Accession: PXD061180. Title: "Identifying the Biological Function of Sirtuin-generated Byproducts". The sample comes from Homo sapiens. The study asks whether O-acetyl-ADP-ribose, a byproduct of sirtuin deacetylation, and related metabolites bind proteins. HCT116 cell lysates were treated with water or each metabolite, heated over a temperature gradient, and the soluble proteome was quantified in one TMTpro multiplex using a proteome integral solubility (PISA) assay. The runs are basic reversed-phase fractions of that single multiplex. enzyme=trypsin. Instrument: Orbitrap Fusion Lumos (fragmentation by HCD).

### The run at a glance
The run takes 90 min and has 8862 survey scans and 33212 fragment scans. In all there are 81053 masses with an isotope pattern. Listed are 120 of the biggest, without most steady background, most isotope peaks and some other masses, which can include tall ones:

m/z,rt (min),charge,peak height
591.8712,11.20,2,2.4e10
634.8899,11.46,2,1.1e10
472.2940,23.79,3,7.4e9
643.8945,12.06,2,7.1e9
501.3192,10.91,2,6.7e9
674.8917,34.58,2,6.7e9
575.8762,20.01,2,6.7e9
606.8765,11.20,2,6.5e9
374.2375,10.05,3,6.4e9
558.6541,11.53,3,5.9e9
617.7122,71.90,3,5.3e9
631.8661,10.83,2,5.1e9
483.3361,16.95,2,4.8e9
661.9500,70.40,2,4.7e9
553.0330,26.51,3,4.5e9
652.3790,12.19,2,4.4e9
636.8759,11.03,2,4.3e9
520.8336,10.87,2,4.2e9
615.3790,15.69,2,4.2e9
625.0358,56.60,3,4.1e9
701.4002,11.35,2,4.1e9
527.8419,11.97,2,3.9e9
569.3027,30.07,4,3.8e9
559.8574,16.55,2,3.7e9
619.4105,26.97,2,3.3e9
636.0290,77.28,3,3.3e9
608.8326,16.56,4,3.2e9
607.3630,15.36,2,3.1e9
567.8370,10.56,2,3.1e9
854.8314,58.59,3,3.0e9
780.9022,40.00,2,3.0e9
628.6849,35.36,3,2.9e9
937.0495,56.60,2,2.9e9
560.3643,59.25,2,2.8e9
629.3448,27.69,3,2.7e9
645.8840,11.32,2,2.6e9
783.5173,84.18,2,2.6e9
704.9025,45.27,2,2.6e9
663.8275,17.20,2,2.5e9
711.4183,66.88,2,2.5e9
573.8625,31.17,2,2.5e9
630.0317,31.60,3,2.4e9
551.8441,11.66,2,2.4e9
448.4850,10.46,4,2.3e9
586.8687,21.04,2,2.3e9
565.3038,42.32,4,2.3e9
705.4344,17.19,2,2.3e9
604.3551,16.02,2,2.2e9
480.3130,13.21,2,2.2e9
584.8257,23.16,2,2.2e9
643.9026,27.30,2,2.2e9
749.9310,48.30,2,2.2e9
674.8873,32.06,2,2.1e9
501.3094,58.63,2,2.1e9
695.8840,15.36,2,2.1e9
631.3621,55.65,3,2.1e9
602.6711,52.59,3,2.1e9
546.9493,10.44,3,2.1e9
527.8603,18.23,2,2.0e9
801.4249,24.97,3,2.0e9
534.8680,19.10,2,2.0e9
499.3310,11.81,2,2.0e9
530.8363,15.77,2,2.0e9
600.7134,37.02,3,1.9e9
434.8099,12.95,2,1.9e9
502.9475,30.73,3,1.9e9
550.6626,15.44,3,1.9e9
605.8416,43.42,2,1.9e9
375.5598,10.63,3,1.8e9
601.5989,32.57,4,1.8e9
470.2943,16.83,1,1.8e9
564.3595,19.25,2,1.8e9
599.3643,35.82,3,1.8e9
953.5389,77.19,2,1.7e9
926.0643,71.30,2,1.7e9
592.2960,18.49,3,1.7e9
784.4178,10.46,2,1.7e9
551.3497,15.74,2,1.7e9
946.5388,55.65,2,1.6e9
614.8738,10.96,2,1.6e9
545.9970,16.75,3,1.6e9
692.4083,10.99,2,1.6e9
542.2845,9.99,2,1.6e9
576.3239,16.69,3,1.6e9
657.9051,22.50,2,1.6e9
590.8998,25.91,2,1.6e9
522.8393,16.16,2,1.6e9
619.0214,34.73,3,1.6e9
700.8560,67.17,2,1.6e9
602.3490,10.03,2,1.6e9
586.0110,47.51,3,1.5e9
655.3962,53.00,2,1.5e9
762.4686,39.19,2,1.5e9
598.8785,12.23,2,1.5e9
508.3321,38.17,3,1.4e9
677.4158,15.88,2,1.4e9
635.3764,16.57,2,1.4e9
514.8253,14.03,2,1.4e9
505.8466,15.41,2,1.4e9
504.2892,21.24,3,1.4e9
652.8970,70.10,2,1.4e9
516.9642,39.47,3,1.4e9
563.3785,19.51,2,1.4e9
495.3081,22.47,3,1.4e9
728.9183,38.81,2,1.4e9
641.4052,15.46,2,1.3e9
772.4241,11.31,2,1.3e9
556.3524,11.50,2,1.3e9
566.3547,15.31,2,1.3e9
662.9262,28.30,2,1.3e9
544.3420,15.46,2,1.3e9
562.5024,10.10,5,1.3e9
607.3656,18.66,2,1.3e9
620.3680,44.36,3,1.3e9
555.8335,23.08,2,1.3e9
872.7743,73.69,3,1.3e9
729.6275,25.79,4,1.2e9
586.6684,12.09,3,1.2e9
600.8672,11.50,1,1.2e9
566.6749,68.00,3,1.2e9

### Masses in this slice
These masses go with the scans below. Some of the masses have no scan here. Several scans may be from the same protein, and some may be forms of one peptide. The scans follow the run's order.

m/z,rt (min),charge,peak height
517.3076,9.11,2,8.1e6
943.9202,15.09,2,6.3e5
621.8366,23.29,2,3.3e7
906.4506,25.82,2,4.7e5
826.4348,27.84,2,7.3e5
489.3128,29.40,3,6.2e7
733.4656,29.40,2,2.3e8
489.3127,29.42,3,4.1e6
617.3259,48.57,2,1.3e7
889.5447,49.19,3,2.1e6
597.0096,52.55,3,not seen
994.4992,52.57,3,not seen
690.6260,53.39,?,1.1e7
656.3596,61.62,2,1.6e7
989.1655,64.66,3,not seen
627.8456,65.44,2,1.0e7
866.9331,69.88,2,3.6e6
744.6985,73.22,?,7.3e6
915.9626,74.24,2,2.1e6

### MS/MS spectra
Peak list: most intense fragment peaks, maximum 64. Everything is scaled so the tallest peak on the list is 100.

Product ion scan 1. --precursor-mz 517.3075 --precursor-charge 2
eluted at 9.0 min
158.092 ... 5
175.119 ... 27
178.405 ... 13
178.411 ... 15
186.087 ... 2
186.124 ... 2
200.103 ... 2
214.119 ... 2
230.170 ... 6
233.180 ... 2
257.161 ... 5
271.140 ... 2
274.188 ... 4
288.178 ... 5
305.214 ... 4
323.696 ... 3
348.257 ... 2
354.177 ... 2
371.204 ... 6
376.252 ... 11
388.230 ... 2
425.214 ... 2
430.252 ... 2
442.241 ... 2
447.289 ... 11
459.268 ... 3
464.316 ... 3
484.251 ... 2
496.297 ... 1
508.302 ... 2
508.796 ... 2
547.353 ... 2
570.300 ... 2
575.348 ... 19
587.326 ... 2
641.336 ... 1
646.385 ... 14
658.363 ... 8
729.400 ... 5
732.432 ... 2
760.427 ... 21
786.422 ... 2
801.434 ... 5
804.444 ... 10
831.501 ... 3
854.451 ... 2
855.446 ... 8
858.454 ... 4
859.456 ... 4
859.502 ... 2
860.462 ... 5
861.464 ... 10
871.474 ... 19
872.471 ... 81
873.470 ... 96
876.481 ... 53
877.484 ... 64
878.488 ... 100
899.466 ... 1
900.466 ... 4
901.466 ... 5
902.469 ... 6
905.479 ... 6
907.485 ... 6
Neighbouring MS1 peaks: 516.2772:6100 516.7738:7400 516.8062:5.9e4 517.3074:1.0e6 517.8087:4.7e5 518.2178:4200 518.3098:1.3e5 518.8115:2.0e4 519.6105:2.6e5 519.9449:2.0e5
Peak labels: {"158.092": "y(1)-17", "175.119": "y(1)", "257.161": "y(2)-17", "271.140": "int AQA", "274.188": "y(2)", "305.214": "intact tag", "348.257": "a(1)", "371.204": "y(3)-17", "376.252": "b(1)", "388.230": "y(3)", "442.241": "y(4)-17", "447.289": "b(2)", "459.268": "y(4)", "508.302": "parent-18(2+)", "508.796": "parent-17(2+)", "547.353": "a(3)", "570.300": "y(5)-17", "575.348": "b(3)", "587.326": "y(5)", "641.336": "y(6)-17", "646.385": "b(4)", "658.363": "y(6)", "732.432": "a(5)", "760.427": "b(5)", "831.501": "a(6)", "859.502": "b(6)"}
Top hit: (tmtpro)-AAQANVR
Estimated confidence: very strong
Also possible: none in contention

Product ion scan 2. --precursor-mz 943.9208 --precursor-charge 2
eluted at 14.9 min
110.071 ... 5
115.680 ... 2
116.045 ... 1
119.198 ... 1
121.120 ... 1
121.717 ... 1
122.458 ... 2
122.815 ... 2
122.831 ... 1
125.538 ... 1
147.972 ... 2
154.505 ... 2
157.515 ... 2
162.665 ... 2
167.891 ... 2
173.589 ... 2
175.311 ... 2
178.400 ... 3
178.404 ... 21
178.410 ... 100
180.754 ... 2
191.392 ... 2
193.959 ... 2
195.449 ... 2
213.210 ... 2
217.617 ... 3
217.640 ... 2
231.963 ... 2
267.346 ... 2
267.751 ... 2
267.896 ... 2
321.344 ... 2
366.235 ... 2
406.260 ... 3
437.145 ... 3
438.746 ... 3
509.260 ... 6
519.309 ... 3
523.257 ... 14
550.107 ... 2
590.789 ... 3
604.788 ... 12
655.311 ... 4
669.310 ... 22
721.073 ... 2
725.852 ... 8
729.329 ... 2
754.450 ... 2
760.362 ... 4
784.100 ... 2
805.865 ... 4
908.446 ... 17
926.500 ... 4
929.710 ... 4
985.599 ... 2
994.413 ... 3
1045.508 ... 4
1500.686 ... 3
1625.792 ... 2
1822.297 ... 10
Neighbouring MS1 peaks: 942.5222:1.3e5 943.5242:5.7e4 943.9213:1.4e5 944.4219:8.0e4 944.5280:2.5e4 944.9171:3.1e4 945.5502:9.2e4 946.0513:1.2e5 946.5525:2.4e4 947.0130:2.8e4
Peak labels: none made
Top hit: no reliable match

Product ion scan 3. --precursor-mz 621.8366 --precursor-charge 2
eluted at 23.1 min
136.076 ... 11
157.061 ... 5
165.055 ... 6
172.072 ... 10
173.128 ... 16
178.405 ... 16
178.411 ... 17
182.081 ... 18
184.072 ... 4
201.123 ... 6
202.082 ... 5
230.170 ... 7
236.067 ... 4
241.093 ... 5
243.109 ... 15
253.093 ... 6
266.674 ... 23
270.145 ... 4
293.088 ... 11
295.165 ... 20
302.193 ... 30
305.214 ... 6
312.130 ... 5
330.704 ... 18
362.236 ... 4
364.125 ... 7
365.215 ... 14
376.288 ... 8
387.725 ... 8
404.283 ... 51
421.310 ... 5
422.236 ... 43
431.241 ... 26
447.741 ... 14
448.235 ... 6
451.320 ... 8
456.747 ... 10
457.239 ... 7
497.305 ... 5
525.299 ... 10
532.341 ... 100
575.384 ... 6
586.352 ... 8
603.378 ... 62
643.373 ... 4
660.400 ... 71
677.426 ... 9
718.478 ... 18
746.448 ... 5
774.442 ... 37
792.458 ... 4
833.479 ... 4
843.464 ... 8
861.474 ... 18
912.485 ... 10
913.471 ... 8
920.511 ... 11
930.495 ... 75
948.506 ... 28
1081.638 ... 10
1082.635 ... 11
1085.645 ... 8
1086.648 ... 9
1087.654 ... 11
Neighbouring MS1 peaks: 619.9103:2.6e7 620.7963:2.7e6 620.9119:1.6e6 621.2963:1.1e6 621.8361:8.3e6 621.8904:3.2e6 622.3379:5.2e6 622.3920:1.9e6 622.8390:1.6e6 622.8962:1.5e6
Peak labels: {"136.076": "immonium Y", "172.072": "int GN", "173.128": "int SL-28", "182.081": "y(1)", "184.072": "int NS-18", "201.123": "int SL", "202.082": "int NS", "243.109": "int AGN", "295.165": "y(2)", "305.214": "intact tag", "376.288": "a(1)", "404.283": "b(1)", "532.341": "b(2)", "575.384": "a(3)", "586.352": "b(3)-17", "603.378": "b(3)", "643.373": "b(4)-17", "660.400": "b(4)", "746.448": "a(5)", "774.442": "b(5)", "833.479": "a(6)", "843.464": "b(6)-18", "861.474": "b(6)", "920.511": "a(7)", "930.495": "b(7)-18", "948.506": "b(7)"}
Top hit: (tmtpro)-VQAGNSSLY
Estimated confidence: very strong
Also possible: none in contention

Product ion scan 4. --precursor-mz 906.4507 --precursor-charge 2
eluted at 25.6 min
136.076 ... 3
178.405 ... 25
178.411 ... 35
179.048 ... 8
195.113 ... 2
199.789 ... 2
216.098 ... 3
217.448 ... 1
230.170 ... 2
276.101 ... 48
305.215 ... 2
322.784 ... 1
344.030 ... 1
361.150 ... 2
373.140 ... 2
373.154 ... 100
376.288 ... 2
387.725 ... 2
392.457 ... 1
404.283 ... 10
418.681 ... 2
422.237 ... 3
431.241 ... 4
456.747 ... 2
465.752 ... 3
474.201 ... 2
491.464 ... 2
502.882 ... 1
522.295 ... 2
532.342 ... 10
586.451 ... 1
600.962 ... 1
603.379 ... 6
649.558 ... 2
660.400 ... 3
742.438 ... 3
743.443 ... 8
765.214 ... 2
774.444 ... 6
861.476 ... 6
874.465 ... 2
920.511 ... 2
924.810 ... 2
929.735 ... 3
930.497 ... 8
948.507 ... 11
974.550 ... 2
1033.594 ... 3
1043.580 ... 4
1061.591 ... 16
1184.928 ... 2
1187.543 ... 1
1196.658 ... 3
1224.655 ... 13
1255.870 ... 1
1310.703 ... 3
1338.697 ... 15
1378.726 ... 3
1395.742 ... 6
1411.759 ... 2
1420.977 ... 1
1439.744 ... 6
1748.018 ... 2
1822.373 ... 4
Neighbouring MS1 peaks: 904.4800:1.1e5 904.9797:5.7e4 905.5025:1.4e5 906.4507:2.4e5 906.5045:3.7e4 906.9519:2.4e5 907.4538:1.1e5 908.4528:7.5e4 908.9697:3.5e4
Against scan 3, this peptide measures about 569.23 Da heavier. The peaks in common include scan 3's b(1), b(2), b(3), b(4), b(5), b(6) and b(7).
Peak labels: {"136.076": "immonium Y", "179.048": "y(1)", "195.113": "int PP", "216.098": "int NT", "276.101": "y(2)", "305.215": "intact tag", "373.154": "y(3)", "376.288": "a(1)", "404.283": "b(1)", "474.201": "y(4)", "532.342": "b(2)", "603.379": "b(3)", "660.400": "b(4)", "774.444": "b(5)", "861.476": "b(6)", "920.511": "a(7)", "930.497": "b(7)-18", "948.507": "b(7)", "1033.594": "a(8)", "1043.580": "b(8)-18", "1061.591": "b(8)", "1196.658": "a(9)", "1224.655": "b(9)", "1310.703": "a(10)", "1338.697": "b(10)", "1411.759": "a(11)", "1439.744": "b(11)"}
Top hit: (tmtpro)-VQAGNSSLYNTPPC(cam)
Estimated confidence: very strong
Also possible: none in contention

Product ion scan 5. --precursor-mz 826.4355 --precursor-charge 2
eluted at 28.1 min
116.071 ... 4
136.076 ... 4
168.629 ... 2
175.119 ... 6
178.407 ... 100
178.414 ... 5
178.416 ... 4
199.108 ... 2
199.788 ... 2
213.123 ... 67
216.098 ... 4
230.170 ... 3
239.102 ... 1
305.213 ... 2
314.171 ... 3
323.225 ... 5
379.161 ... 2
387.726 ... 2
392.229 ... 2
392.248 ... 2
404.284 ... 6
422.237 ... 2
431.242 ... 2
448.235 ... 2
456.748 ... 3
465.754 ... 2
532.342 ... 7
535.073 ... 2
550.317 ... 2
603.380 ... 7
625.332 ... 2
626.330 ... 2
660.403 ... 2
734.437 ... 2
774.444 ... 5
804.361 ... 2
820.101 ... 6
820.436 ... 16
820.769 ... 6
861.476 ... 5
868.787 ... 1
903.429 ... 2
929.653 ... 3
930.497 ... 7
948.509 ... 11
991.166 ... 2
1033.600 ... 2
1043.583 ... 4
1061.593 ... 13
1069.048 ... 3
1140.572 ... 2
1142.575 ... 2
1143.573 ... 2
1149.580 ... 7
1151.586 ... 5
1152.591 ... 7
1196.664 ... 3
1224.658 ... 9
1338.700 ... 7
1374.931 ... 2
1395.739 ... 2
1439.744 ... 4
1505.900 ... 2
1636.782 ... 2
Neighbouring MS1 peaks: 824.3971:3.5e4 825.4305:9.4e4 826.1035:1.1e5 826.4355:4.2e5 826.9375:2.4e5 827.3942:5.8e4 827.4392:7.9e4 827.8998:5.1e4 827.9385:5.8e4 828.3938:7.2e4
Compared with scan 4, the neutral mass is about 160.03 Da lighter. Shared peaks include scan 4's b(4), b(5), b(6), b(7), b(8), b(9), b(10) and b(11). Shifted by that mass: scan 4's y(2) to 116.071 (y(1) here), y(3) to 213.123 (y(2) here), y(4) to 314.171 (y(3) here).
Peak labels: {"116.071": "y(1)", "136.076": "immonium Y", "199.108": "int TP", "213.123": "y(2)", "216.098": "int NT", "305.213": "intact tag", "314.171": "y(3)", "379.161": "int YNT", "404.284": "b(1)", "532.342": "b(2)", "603.380": "b(3)", "660.403": "b(4)", "774.444": "b(5)", "861.476": "b(6)", "930.497": "b(7)-18", "948.509": "b(7)", "1033.600": "a(8)", "1043.583": "b(8)-18", "1061.593": "b(8)", "1196.664": "a(9)", "1224.658": "b(9)", "1338.700": "b(10)", "1439.744": "b(11)"}
Top hit: (tmtpro)-VQAGNSSLYNTPP
Estimated confidence: very strong
Also possible: none in contention

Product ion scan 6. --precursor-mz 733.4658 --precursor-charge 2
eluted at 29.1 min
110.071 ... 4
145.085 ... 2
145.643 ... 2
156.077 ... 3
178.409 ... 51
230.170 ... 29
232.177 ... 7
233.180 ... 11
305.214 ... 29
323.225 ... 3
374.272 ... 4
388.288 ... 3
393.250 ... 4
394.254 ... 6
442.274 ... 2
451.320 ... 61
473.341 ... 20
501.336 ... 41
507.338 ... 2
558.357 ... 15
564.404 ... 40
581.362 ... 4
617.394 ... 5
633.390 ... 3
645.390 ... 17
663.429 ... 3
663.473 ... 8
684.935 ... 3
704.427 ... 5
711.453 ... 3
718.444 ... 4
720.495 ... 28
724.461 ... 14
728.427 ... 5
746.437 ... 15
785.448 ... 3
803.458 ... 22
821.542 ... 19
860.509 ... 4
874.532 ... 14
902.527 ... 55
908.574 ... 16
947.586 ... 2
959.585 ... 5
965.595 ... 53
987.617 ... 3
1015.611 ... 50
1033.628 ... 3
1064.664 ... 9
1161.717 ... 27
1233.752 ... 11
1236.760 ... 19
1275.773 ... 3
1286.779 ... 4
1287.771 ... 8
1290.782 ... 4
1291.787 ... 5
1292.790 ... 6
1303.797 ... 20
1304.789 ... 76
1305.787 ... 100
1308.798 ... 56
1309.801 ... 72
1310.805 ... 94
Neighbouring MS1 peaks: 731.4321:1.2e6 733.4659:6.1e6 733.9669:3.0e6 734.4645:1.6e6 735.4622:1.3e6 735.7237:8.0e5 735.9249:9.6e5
Peak labels: {"305.214": "intact tag", "374.272": "a(1)", "451.320": "y(1)", "473.341": "a(2)", "501.336": "b(2)", "558.357": "b(3)", "564.404": "y(2)", "617.394": "a(4)", "645.390": "b(4)", "663.473": "y(3)", "718.444": "a(5)", "720.495": "y(4)", "724.461": "parent-18(2+)", "728.427": "b(5)-18", "746.437": "b(5)", "785.448": "b(6)-18", "803.458": "b(6)", "821.542": "y(5)", "874.532": "a(7)", "902.527": "b(7)", "908.574": "y(6)", "947.586": "y(7)-18", "965.595": "y(7)", "987.617": "a(8)", "1015.611": "b(8)", "1064.664": "y(8)"}
Top hit: (tmtpro)-PVGSTGVIK(tmtpro)
Estimated confidence: very strong
Also possible: none in contention

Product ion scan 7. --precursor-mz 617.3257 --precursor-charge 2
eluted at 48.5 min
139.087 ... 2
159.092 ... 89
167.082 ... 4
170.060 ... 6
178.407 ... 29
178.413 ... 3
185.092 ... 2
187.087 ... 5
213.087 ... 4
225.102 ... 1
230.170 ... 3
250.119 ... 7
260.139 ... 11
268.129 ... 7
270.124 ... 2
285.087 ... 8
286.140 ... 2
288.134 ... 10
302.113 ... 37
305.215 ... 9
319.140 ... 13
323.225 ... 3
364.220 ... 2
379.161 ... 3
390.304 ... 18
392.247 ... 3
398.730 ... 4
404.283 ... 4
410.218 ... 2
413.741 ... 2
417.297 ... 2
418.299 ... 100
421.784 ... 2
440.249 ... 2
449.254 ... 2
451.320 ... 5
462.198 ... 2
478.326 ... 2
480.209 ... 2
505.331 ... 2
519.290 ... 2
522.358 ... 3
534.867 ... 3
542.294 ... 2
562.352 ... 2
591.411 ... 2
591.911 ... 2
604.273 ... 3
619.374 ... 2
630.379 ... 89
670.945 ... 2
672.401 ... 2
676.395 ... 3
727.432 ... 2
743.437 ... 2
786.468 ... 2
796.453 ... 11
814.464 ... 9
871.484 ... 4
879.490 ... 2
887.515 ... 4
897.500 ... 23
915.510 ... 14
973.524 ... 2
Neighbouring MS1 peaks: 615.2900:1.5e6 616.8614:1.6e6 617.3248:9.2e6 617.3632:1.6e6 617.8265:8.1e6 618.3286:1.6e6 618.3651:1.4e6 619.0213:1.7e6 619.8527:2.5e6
Peak labels: {"159.092": "immonium W", "167.082": "int PS-18", "185.092": "int PS", "213.087": "int PD", "260.139": "int TW-28", "268.129": "int PST-18", "270.124": "int TW-18", "286.140": "int PST", "288.134": "int TW", "302.113": "y(2)-17", "305.215": "intact tag", "319.140": "y(2)", "390.304": "a(1)", "418.299": "b(1)", "604.273": "y(5)", "630.379": "b(3)", "727.432": "b(4)", "786.468": "a(5)", "796.453": "b(5)-18", "814.464": "b(5)", "887.515": "a(6)", "897.500": "b(6)-18", "915.510": "b(6)"}
Top hit: (tmtpro)-IPDPSTWN
Estimated confidence: strong
Also possible: none in contention

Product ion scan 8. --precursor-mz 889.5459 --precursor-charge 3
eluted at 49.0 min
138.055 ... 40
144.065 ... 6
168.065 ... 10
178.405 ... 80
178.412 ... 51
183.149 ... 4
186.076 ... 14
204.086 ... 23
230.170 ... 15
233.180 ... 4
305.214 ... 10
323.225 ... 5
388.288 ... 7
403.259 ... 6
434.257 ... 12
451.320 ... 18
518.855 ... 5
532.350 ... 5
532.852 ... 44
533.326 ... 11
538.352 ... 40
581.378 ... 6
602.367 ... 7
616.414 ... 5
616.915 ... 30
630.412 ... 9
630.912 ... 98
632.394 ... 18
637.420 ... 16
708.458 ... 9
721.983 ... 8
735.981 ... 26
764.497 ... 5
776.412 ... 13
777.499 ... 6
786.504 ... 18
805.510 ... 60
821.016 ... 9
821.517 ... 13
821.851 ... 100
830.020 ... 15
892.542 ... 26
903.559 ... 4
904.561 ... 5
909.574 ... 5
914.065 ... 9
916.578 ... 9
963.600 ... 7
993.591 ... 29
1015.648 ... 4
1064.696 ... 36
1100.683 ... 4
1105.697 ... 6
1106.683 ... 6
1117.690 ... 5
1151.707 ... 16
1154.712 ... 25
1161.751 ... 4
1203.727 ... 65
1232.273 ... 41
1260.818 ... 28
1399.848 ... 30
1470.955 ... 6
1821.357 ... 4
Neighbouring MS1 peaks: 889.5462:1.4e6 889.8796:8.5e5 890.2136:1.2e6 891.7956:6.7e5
Peak labels: {"138.055": "oxonium HexNAc fragment", "144.065": "oxonium HexNAc fragment", "168.065": "oxonium HexNAc-2H2O", "186.076": "oxonium HexNAc-H2O", "204.086": "oxonium HexNAc", "305.214": "intact tag", "403.259": "y(5)(2+)", "434.257": "b(1)", "451.320": "y(1)", "532.852": "b(4)(2+)", "533.326": "b(2)", "538.352": "y(2)", "581.378": "b(5)(2+)", "602.367": "y(9)(2+)", "630.912": "b(6)(2+)", "632.394": "b(3)", "637.420": "y(3)", "708.458": "y(4)", "735.981": "b(8)(2+)", "777.499": "b(9)-18(2+)", "786.504": "b(9)(2+)", "805.510": "y(5)", "821.016": "b(10)-18(2+)", "821.517": "b(10)-18(2+)+i", "821.851": "Y0(3+)", "830.020": "b(10)(2+)", "892.542": "y(6)", "914.065": "b(12)(2+)", "916.578": "y(12)(2+)", "963.600": "b(13)(2+)", "993.591": "y(7)", "1015.648": "y(14)(2+)", "1064.696": "b(4)", "1106.683": "y(8)", "1161.751": "b(5)", "1203.727": "y(9)", "1232.273": "Y0(2+)", "1260.818": "b(6)", "1399.848": "y(11)", "1470.955": "b(8)"}
Top hit: (tmtpro)-EVVK(tmtpro)PVPITSPAVSK(tmtpro), carrying O-linked sugar of composition HexNAc1 (+203.079 Da) at an undetermined site
Estimated confidence: strong
Also possible: none in contention

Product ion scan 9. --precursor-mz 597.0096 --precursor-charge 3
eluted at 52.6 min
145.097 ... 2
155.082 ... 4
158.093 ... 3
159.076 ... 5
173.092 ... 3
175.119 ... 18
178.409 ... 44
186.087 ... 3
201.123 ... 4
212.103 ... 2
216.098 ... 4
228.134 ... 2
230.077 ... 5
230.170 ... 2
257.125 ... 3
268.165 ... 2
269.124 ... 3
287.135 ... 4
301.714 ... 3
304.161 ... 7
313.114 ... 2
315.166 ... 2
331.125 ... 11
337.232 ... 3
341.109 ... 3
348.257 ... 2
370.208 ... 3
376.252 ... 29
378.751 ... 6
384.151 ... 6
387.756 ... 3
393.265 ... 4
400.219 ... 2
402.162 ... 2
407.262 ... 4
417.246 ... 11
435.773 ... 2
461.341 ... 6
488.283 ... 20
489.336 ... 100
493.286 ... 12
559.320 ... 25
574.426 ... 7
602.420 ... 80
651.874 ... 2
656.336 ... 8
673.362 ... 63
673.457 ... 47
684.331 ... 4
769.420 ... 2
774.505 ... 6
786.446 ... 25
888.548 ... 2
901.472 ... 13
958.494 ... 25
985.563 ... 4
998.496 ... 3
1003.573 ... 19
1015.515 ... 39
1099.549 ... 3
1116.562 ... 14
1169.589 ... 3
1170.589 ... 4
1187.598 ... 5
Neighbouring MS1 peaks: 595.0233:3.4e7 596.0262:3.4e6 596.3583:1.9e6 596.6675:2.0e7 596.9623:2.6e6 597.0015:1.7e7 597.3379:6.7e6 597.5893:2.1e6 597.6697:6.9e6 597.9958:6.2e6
Peak labels: {"145.097": "int AT-28", "155.082": "int AT-18", "158.093": "y(1)-17", "159.076": "int TG", "173.092": "int AT", "175.119": "y(1)", "186.087": "int NA", "216.098": "int TGG", "228.134": "int IN", "230.077": "int GGD", "257.125": "int NAA", "287.135": "y(2)-17", "304.161": "y(2)", "331.125": "int TGGD", "348.257": "a(1)", "370.208": "int INAA", "376.252": "b(1)", "400.219": "y(3)-17", "417.246": "y(3)", "461.341": "a(2)", "488.283": "y(4)", "489.336": "b(2)", "559.320": "y(5)", "574.426": "a(3)", "602.420": "b(3)", "656.336": "y(6)-17", "673.362": "y(6)", "673.457": "b(4)", "769.420": "y(7)-17", "774.505": "b(5)", "786.446": "y(7)", "888.548": "b(7)", "901.472": "y(8)", "958.494": "y(9)", "985.563": "b(8)-18", "998.496": "y(10)-17", "1003.573": "b(8)", "1015.515": "y(10)", "1116.562": "y(11)", "1169.589": "y(12)-18", "1170.589": "y(12)-18+i", "1187.598": "y(12)"}
Top hit: (tmtpro)-ALIATGGDINAAIER
Estimated confidence: very strong
Also possible: none in contention

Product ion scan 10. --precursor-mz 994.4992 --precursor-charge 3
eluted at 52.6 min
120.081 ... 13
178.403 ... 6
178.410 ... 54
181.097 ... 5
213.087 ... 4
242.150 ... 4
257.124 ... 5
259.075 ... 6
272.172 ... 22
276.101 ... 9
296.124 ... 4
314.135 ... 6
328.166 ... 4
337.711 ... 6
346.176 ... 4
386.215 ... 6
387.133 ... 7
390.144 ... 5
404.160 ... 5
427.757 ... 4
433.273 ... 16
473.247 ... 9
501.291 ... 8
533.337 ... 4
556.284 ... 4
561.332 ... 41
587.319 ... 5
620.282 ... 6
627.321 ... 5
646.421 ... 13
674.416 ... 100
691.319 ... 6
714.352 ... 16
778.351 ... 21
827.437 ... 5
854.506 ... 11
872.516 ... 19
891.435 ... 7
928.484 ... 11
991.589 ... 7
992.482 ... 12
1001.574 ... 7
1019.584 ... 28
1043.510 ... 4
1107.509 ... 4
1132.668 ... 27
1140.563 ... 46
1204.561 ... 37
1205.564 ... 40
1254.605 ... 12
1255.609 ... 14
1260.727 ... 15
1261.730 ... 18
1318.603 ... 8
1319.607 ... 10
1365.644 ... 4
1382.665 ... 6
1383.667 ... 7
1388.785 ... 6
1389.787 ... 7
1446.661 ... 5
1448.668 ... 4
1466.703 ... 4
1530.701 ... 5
Peak labels: {"120.081": "immonium F", "213.087": "int PD", "242.150": "int QL", "257.124": "int QQ", "272.172": "y(2)", "276.101": "int QM(ox)", "296.124": "int PDT-18", "314.135": "int PDT", "328.166": "int PTF-18", "346.176": "int PTF", "386.215": "y(3)", "390.144": "int M(ox)QN", "404.160": "int QQM(ox)", "433.273": "b(1)", "473.247": "y(4)", "533.337": "a(2)", "556.284": "y(5)-64", "561.332": "b(2)", "587.319": "int PTFLQ", "620.282": "y(5)", "627.321": "y(6)-64", "646.421": "a(3)", "674.416": "b(3)", "691.319": "y(6)", "714.352": "y(7)-64", "778.351": "y(7)", "827.437": "y(8)-64", "854.506": "b(5)-18", "872.516": "b(5)", "891.435": "y(8)", "928.484": "y(9)-64", "991.589": "a(6)", "992.482": "y(9)", "1001.574": "b(6)-18", "1019.584": "b(6)", "1043.510": "y(10)-64", "1107.509": "y(10)", "1132.668": "b(7)", "1140.563": "y(11)-64", "1204.561": "y(11)", "1205.564": "y(11)+i", "1254.605": "y(12)-64", "1255.609": "y(12)-64+i", "1260.727": "b(8)", "1261.730": "b(8)+i", "1318.603": "y(12)", "1319.607": "y(12)+i", "1382.665": "y(13)-64", "1383.667": "y(13)-64+i", "1388.785": "b(9)", "1389.787": "b(9)+i", "1446.661": "y(13)"}
Top hit: (tmtpro)-QQLPTFLQQM(ox)QNPDTLSAM(ox)SNPR
Estimated confidence: very strong
Also possible: none in contention

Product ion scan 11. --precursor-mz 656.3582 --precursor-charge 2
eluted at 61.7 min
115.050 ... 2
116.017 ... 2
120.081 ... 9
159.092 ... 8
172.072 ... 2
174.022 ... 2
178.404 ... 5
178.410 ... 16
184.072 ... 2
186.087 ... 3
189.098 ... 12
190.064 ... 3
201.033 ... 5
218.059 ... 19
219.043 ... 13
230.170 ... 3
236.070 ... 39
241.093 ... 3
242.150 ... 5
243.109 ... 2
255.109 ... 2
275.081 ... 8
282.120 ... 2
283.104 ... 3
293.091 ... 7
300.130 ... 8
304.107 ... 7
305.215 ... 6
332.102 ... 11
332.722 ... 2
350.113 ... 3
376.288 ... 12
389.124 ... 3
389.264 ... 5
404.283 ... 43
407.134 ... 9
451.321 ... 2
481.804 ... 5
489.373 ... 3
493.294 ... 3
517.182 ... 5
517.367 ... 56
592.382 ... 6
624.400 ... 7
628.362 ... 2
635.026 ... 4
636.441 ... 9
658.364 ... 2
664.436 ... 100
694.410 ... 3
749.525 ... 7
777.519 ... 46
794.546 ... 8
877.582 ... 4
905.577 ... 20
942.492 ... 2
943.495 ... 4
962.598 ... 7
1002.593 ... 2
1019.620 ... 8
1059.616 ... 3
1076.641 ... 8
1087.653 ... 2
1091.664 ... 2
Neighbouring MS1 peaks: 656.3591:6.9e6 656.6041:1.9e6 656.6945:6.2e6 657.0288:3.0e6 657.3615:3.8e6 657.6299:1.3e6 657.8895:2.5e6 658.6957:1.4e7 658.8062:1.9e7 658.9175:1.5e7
Peak labels: {"115.050": "int GG", "120.081": "immonium F", "172.072": "int GGG", "186.087": "int QG", "218.059": "y(2)-18", "236.070": "y(2)", "242.150": "int LQ", "243.109": "int QGG", "275.081": "y(3)-18", "293.091": "y(3)", "300.130": "int QGGG", "305.215": "intact tag", "332.102": "y(4)-18", "350.113": "y(4)", "376.288": "a(1)", "404.283": "b(1)", "407.134": "y(5)", "489.373": "a(2)", "517.367": "b(2)", "636.441": "a(3)", "664.436": "b(3)", "749.525": "a(4)", "777.519": "b(4)", "877.582": "a(5)", "905.577": "b(5)", "962.598": "b(6)", "1002.593": "b(7)-17", "1019.620": "b(7)", "1059.616": "b(8)-17", "1076.641": "b(8)"}
Top hit: (tmtpro)-VIFLQGGGC(cam)G
Estimated confidence: very strong
Also possible: none in contention

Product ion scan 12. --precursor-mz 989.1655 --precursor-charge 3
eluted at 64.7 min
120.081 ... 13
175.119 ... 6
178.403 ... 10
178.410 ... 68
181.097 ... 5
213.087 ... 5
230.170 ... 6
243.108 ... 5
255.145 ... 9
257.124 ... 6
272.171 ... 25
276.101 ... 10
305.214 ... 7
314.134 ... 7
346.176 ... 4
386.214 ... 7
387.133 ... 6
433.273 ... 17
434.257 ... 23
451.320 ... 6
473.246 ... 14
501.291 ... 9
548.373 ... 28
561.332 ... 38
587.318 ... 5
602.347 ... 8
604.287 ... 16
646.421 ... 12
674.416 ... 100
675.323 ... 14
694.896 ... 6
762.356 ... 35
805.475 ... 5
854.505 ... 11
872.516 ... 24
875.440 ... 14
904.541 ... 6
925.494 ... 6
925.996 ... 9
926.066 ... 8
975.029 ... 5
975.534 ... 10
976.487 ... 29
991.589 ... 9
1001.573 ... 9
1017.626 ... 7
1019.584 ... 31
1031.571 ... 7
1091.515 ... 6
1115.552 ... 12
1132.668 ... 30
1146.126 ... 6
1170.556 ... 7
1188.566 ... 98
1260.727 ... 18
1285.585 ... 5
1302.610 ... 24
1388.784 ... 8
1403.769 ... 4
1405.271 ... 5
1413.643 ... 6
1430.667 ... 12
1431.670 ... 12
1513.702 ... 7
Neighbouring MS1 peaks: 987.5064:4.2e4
Against scan 10, the neutral mass is about 16.00 Da lighter. Recurring here: scan 10's b(5), b(6), b(7), b(8), b(9), y(2), y(3) and y(4). Moved by the same mass: scan 10's y(5) to 604.287, y(6) to 675.323, y(7) to 762.356, y(8) to 875.440, y(9) to 976.487.
Peak labels: {"120.081": "immonium F", "175.119": "y(1)", "213.087": "int PD", "243.108": "int QN", "255.145": "y(2)-17", "257.124": "int QQ", "272.171": "y(2)", "276.101": "int QM(ox)", "305.214": "intact tag", "314.134": "int PDT", "346.176": "int PTF", "386.214": "y(3)", "433.273": "b(1)", "473.246": "y(4)", "561.332": "b(2)", "587.318": "int PTFLQ", "604.287": "y(5)", "646.421": "a(3)", "674.416": "b(3)", "675.323": "y(6)", "762.356": "y(7)", "854.505": "b(5)-18", "872.516": "b(5)", "875.440": "y(8)", "976.487": "y(9)", "991.589": "a(6)", "1001.573": "b(6)-18", "1019.584": "b(6)", "1091.515": "y(10)", "1132.668": "b(7)", "1170.556": "y(11)-18", "1188.566": "y(11)", "1260.727": "b(8)", "1285.585": "y(12)-17", "1302.610": "y(12)", "1388.784": "b(9)", "1413.643": "y(13)-17", "1430.667": "y(13)", "1431.670": "y(13)+i", "1513.702": "y(14)-64"}
Top hit: (tmtpro)-QQLPTFLQQM(ox)QNPDTLSAMSNPR
Estimated confidence: very strong
Also possible: none in contention

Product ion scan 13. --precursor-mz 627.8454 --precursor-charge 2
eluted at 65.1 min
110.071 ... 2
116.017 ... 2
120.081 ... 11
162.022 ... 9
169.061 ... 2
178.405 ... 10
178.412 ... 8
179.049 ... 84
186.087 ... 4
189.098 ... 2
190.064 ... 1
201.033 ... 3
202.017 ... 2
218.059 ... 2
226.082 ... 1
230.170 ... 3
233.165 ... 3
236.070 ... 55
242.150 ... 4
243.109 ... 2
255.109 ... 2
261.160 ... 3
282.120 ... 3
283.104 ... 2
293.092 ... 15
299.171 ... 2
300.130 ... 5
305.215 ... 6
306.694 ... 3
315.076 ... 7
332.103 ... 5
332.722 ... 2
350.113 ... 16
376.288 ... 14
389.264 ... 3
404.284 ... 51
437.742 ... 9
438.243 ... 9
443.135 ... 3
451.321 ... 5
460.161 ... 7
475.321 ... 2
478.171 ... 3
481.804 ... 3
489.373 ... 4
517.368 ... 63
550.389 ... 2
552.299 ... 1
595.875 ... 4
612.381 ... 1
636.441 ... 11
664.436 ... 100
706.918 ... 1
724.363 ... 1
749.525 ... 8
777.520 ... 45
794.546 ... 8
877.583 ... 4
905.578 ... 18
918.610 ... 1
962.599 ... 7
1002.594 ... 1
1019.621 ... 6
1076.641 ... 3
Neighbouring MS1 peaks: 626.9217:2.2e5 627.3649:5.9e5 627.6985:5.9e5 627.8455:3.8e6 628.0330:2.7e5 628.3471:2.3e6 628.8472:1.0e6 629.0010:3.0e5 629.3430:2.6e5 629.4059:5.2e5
Against scan 11, this peptide measures about 57.03 Da lighter. Recurring here: scan 11's b(1), b(2), b(3), b(4), b(5), b(6), b(7) and b(8). Shifted by that mass: that scan's y(2) to 179.049 (y(1) here), y(3) to 236.070 (y(2) here), y(4) to 293.092 (y(3) here), y(5) to 350.113 (y(4) here).
Peak labels: {"120.081": "immonium F", "179.049": "y(1)", "186.087": "int QG", "218.059": "y(2)-18", "233.165": "int IF-28", "236.070": "y(2)", "242.150": "int LQ", "243.109": "int QGG", "261.160": "int IF", "293.092": "y(3)", "299.171": "int LQG", "300.130": "int QGGG", "305.215": "intact tag", "332.103": "y(4)-18", "350.113": "y(4)", "376.288": "a(1)", "404.284": "b(1)", "478.171": "y(5)", "489.373": "a(2)", "517.368": "b(2)", "636.441": "a(3)", "664.436": "b(3)", "749.525": "a(4)", "777.520": "b(4)", "877.583": "a(5)", "905.578": "b(5)", "962.599": "b(6)", "1002.594": "b(7)-17", "1019.621": "b(7)", "1076.641": "b(8)"}
Top hit: (tmtpro)-VIFLQGGGC(cam)
Estimated confidence: very strong
Also possible: none in contention

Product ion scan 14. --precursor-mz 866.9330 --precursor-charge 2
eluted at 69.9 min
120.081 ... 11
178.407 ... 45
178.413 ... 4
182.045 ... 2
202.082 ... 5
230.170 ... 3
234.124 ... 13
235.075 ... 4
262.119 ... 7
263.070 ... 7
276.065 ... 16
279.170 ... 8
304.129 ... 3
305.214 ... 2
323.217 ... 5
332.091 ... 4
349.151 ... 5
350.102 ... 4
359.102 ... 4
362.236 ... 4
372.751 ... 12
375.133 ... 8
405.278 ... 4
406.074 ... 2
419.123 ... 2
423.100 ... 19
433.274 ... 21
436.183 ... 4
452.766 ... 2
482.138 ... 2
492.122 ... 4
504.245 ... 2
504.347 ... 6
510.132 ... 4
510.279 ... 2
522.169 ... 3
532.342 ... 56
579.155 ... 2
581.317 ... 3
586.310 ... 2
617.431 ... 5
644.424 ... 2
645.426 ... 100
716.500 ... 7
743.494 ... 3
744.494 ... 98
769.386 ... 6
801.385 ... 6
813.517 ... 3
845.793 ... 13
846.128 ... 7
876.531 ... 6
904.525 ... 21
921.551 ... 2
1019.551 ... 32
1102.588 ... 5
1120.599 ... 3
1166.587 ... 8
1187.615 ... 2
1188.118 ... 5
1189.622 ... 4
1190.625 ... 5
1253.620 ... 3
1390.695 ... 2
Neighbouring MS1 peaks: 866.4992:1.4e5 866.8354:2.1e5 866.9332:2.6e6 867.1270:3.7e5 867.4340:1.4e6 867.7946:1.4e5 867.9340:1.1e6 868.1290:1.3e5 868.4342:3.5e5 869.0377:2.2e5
Peak labels: {"120.081": "immonium F", "202.082": "int SN", "234.124": "int NF-28", "235.075": "int M(ox)S", "262.119": "int NF", "263.070": "int DM(ox)", "276.065": "int C(cam)D", "279.170": "y(2)", "305.214": "intact tag", "332.091": "int DM(ox)S-18", "349.151": "int SNF", "350.102": "int DM(ox)S", "362.236": "b(1)", "375.133": "int VC(cam)D", "405.278": "a(2)", "423.100": "int C(cam)DM(ox)", "433.274": "b(2)", "436.183": "int SSNF", "504.347": "a(3)", "510.132": "int C(cam)DM(ox)S", "522.169": "int VC(cam)DM(ox)", "532.342": "b(3)", "617.431": "a(4)", "645.426": "b(4)", "716.500": "a(5)", "744.494": "b(5)", "876.531": "a(6)", "904.525": "b(6)", "1019.551": "b(7)", "1102.588": "b(8)-64", "1166.587": "b(8)", "1189.622": "b(9)-64", "1190.625": "b(9)-64+i", "1253.620": "b(9)", "1390.695": "b(11)-64"}
Top hit: (tmtpro)-GAVLVC(cam)DM(ox)SSNFL
Estimated confidence: very strong
Also possible: none in contention

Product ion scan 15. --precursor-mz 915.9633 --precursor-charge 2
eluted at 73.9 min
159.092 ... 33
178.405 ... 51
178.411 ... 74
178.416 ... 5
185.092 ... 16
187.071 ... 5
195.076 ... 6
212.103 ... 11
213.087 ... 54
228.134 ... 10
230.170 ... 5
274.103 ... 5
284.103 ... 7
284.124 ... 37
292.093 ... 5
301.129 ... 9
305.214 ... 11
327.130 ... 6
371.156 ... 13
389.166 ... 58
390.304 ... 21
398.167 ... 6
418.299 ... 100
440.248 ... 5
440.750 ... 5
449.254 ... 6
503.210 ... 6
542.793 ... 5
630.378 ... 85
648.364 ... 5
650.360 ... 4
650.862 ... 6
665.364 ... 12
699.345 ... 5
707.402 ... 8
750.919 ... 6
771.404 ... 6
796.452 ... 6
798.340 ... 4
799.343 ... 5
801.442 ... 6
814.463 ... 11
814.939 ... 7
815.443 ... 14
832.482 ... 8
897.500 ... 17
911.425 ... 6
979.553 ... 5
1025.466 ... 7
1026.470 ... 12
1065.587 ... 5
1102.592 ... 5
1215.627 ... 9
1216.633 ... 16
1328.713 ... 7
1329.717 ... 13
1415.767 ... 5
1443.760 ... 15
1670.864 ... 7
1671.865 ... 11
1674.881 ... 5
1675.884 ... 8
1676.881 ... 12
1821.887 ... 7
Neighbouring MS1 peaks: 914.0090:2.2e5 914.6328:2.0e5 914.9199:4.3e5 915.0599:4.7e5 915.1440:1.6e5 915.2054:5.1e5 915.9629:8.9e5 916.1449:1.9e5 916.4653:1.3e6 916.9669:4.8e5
Compared with scan 7, this peptide measures about 597.28 Da heavier. Recurring here: that scan's b(1), b(3) and b(5).
Peak labels: {"159.092": "immonium W", "274.103": "y(3)-18", "284.124": "int PDA", "305.214": "intact tag", "327.130": "int NPD", "371.156": "y(4)-18", "389.166": "y(4)", "390.304": "a(1)", "398.167": "int NPDA", "418.299": "b(1)", "503.210": "y(5)", "630.378": "b(3)", "699.345": "int PSTWNL", "796.452": "b(5)-18", "814.463": "b(5)", "897.500": "b(6)-18", "1215.627": "b(8)", "1328.713": "b(9)"}
Top hit: (tmtpro)-IPDPSTWNLNPDAS
Estimated confidence: strong
Also possible: none in contention

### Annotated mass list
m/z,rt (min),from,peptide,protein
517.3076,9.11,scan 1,(tmtpro)-AAQANVR,PDLIM5
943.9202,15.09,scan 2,unknown,-
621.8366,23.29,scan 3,(tmtpro)-VQAGNSSLY,PSAT1
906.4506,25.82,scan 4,(tmtpro)-VQAGNSSLYNTPPC(cam),PSAT1
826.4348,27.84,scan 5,(tmtpro)-VQAGNSSLYNTPP,PSAT1
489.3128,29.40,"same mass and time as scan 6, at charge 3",(tmtpro)-PVGSTGVIK(tmtpro),PDLIM5
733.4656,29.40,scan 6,(tmtpro)-PVGSTGVIK(tmtpro),PDLIM5
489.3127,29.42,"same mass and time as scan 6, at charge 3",(tmtpro)-PVGSTGVIK(tmtpro),PDLIM5
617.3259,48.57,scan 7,(tmtpro)-IPDPSTWN,PSAT1
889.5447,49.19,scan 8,(tmtpro)-EVVK(tmtpro)PVPITSPAVSK(tmtpro) with O-linked sugar of composition HexNAc1 (+203.079 Da); the site is not settled,PDLIM5
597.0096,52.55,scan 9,(tmtpro)-ALIATGGDINAAIER,UBQLN1 (or a close relative)
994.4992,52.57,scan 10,(tmtpro)-QQLPTFLQQM(ox)QNPDTLSAM(ox)SNPR,UBQLN1
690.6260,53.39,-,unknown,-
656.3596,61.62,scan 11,(tmtpro)-VIFLQGGGC(cam)G,PSAT1
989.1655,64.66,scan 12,(tmtpro)-QQLPTFLQQM(ox)QNPDTLSAMSNPR,UBQLN1
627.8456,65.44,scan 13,(tmtpro)-VIFLQGGGC(cam),PSAT1
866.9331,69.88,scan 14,(tmtpro)-GAVLVC(cam)DM(ox)SSNFL,PSAT1
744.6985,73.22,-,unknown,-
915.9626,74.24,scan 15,(tmtpro)-IPDPSTWNLNPDAS,PSAT1

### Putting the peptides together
- Scans 1, 6 and 8: 3 peptides of PDZ and LIM domain protein 5 (PDLIM5, Q96HC4). These scans cover residues 39-45, 102-116 and 351-359 of its 596 residues.
- Scans 3, 4, 5, 7, 11, 13, 14 and 15: 8 peptides of Phosphoserine aminotransferase (PSAT1, Q9Y617). These scans cover residues 72-81, 134-147, 170-182 and 232-245 of its 370 residues.
- Scans 9, 10 and 12: 2 peptides of Ubiquilin-1 (UBQLN1, Q9UMX0). These scans cover residues 436-458 and 568-582 of its 589 residues. 1 of the peptides could also come from a close relative.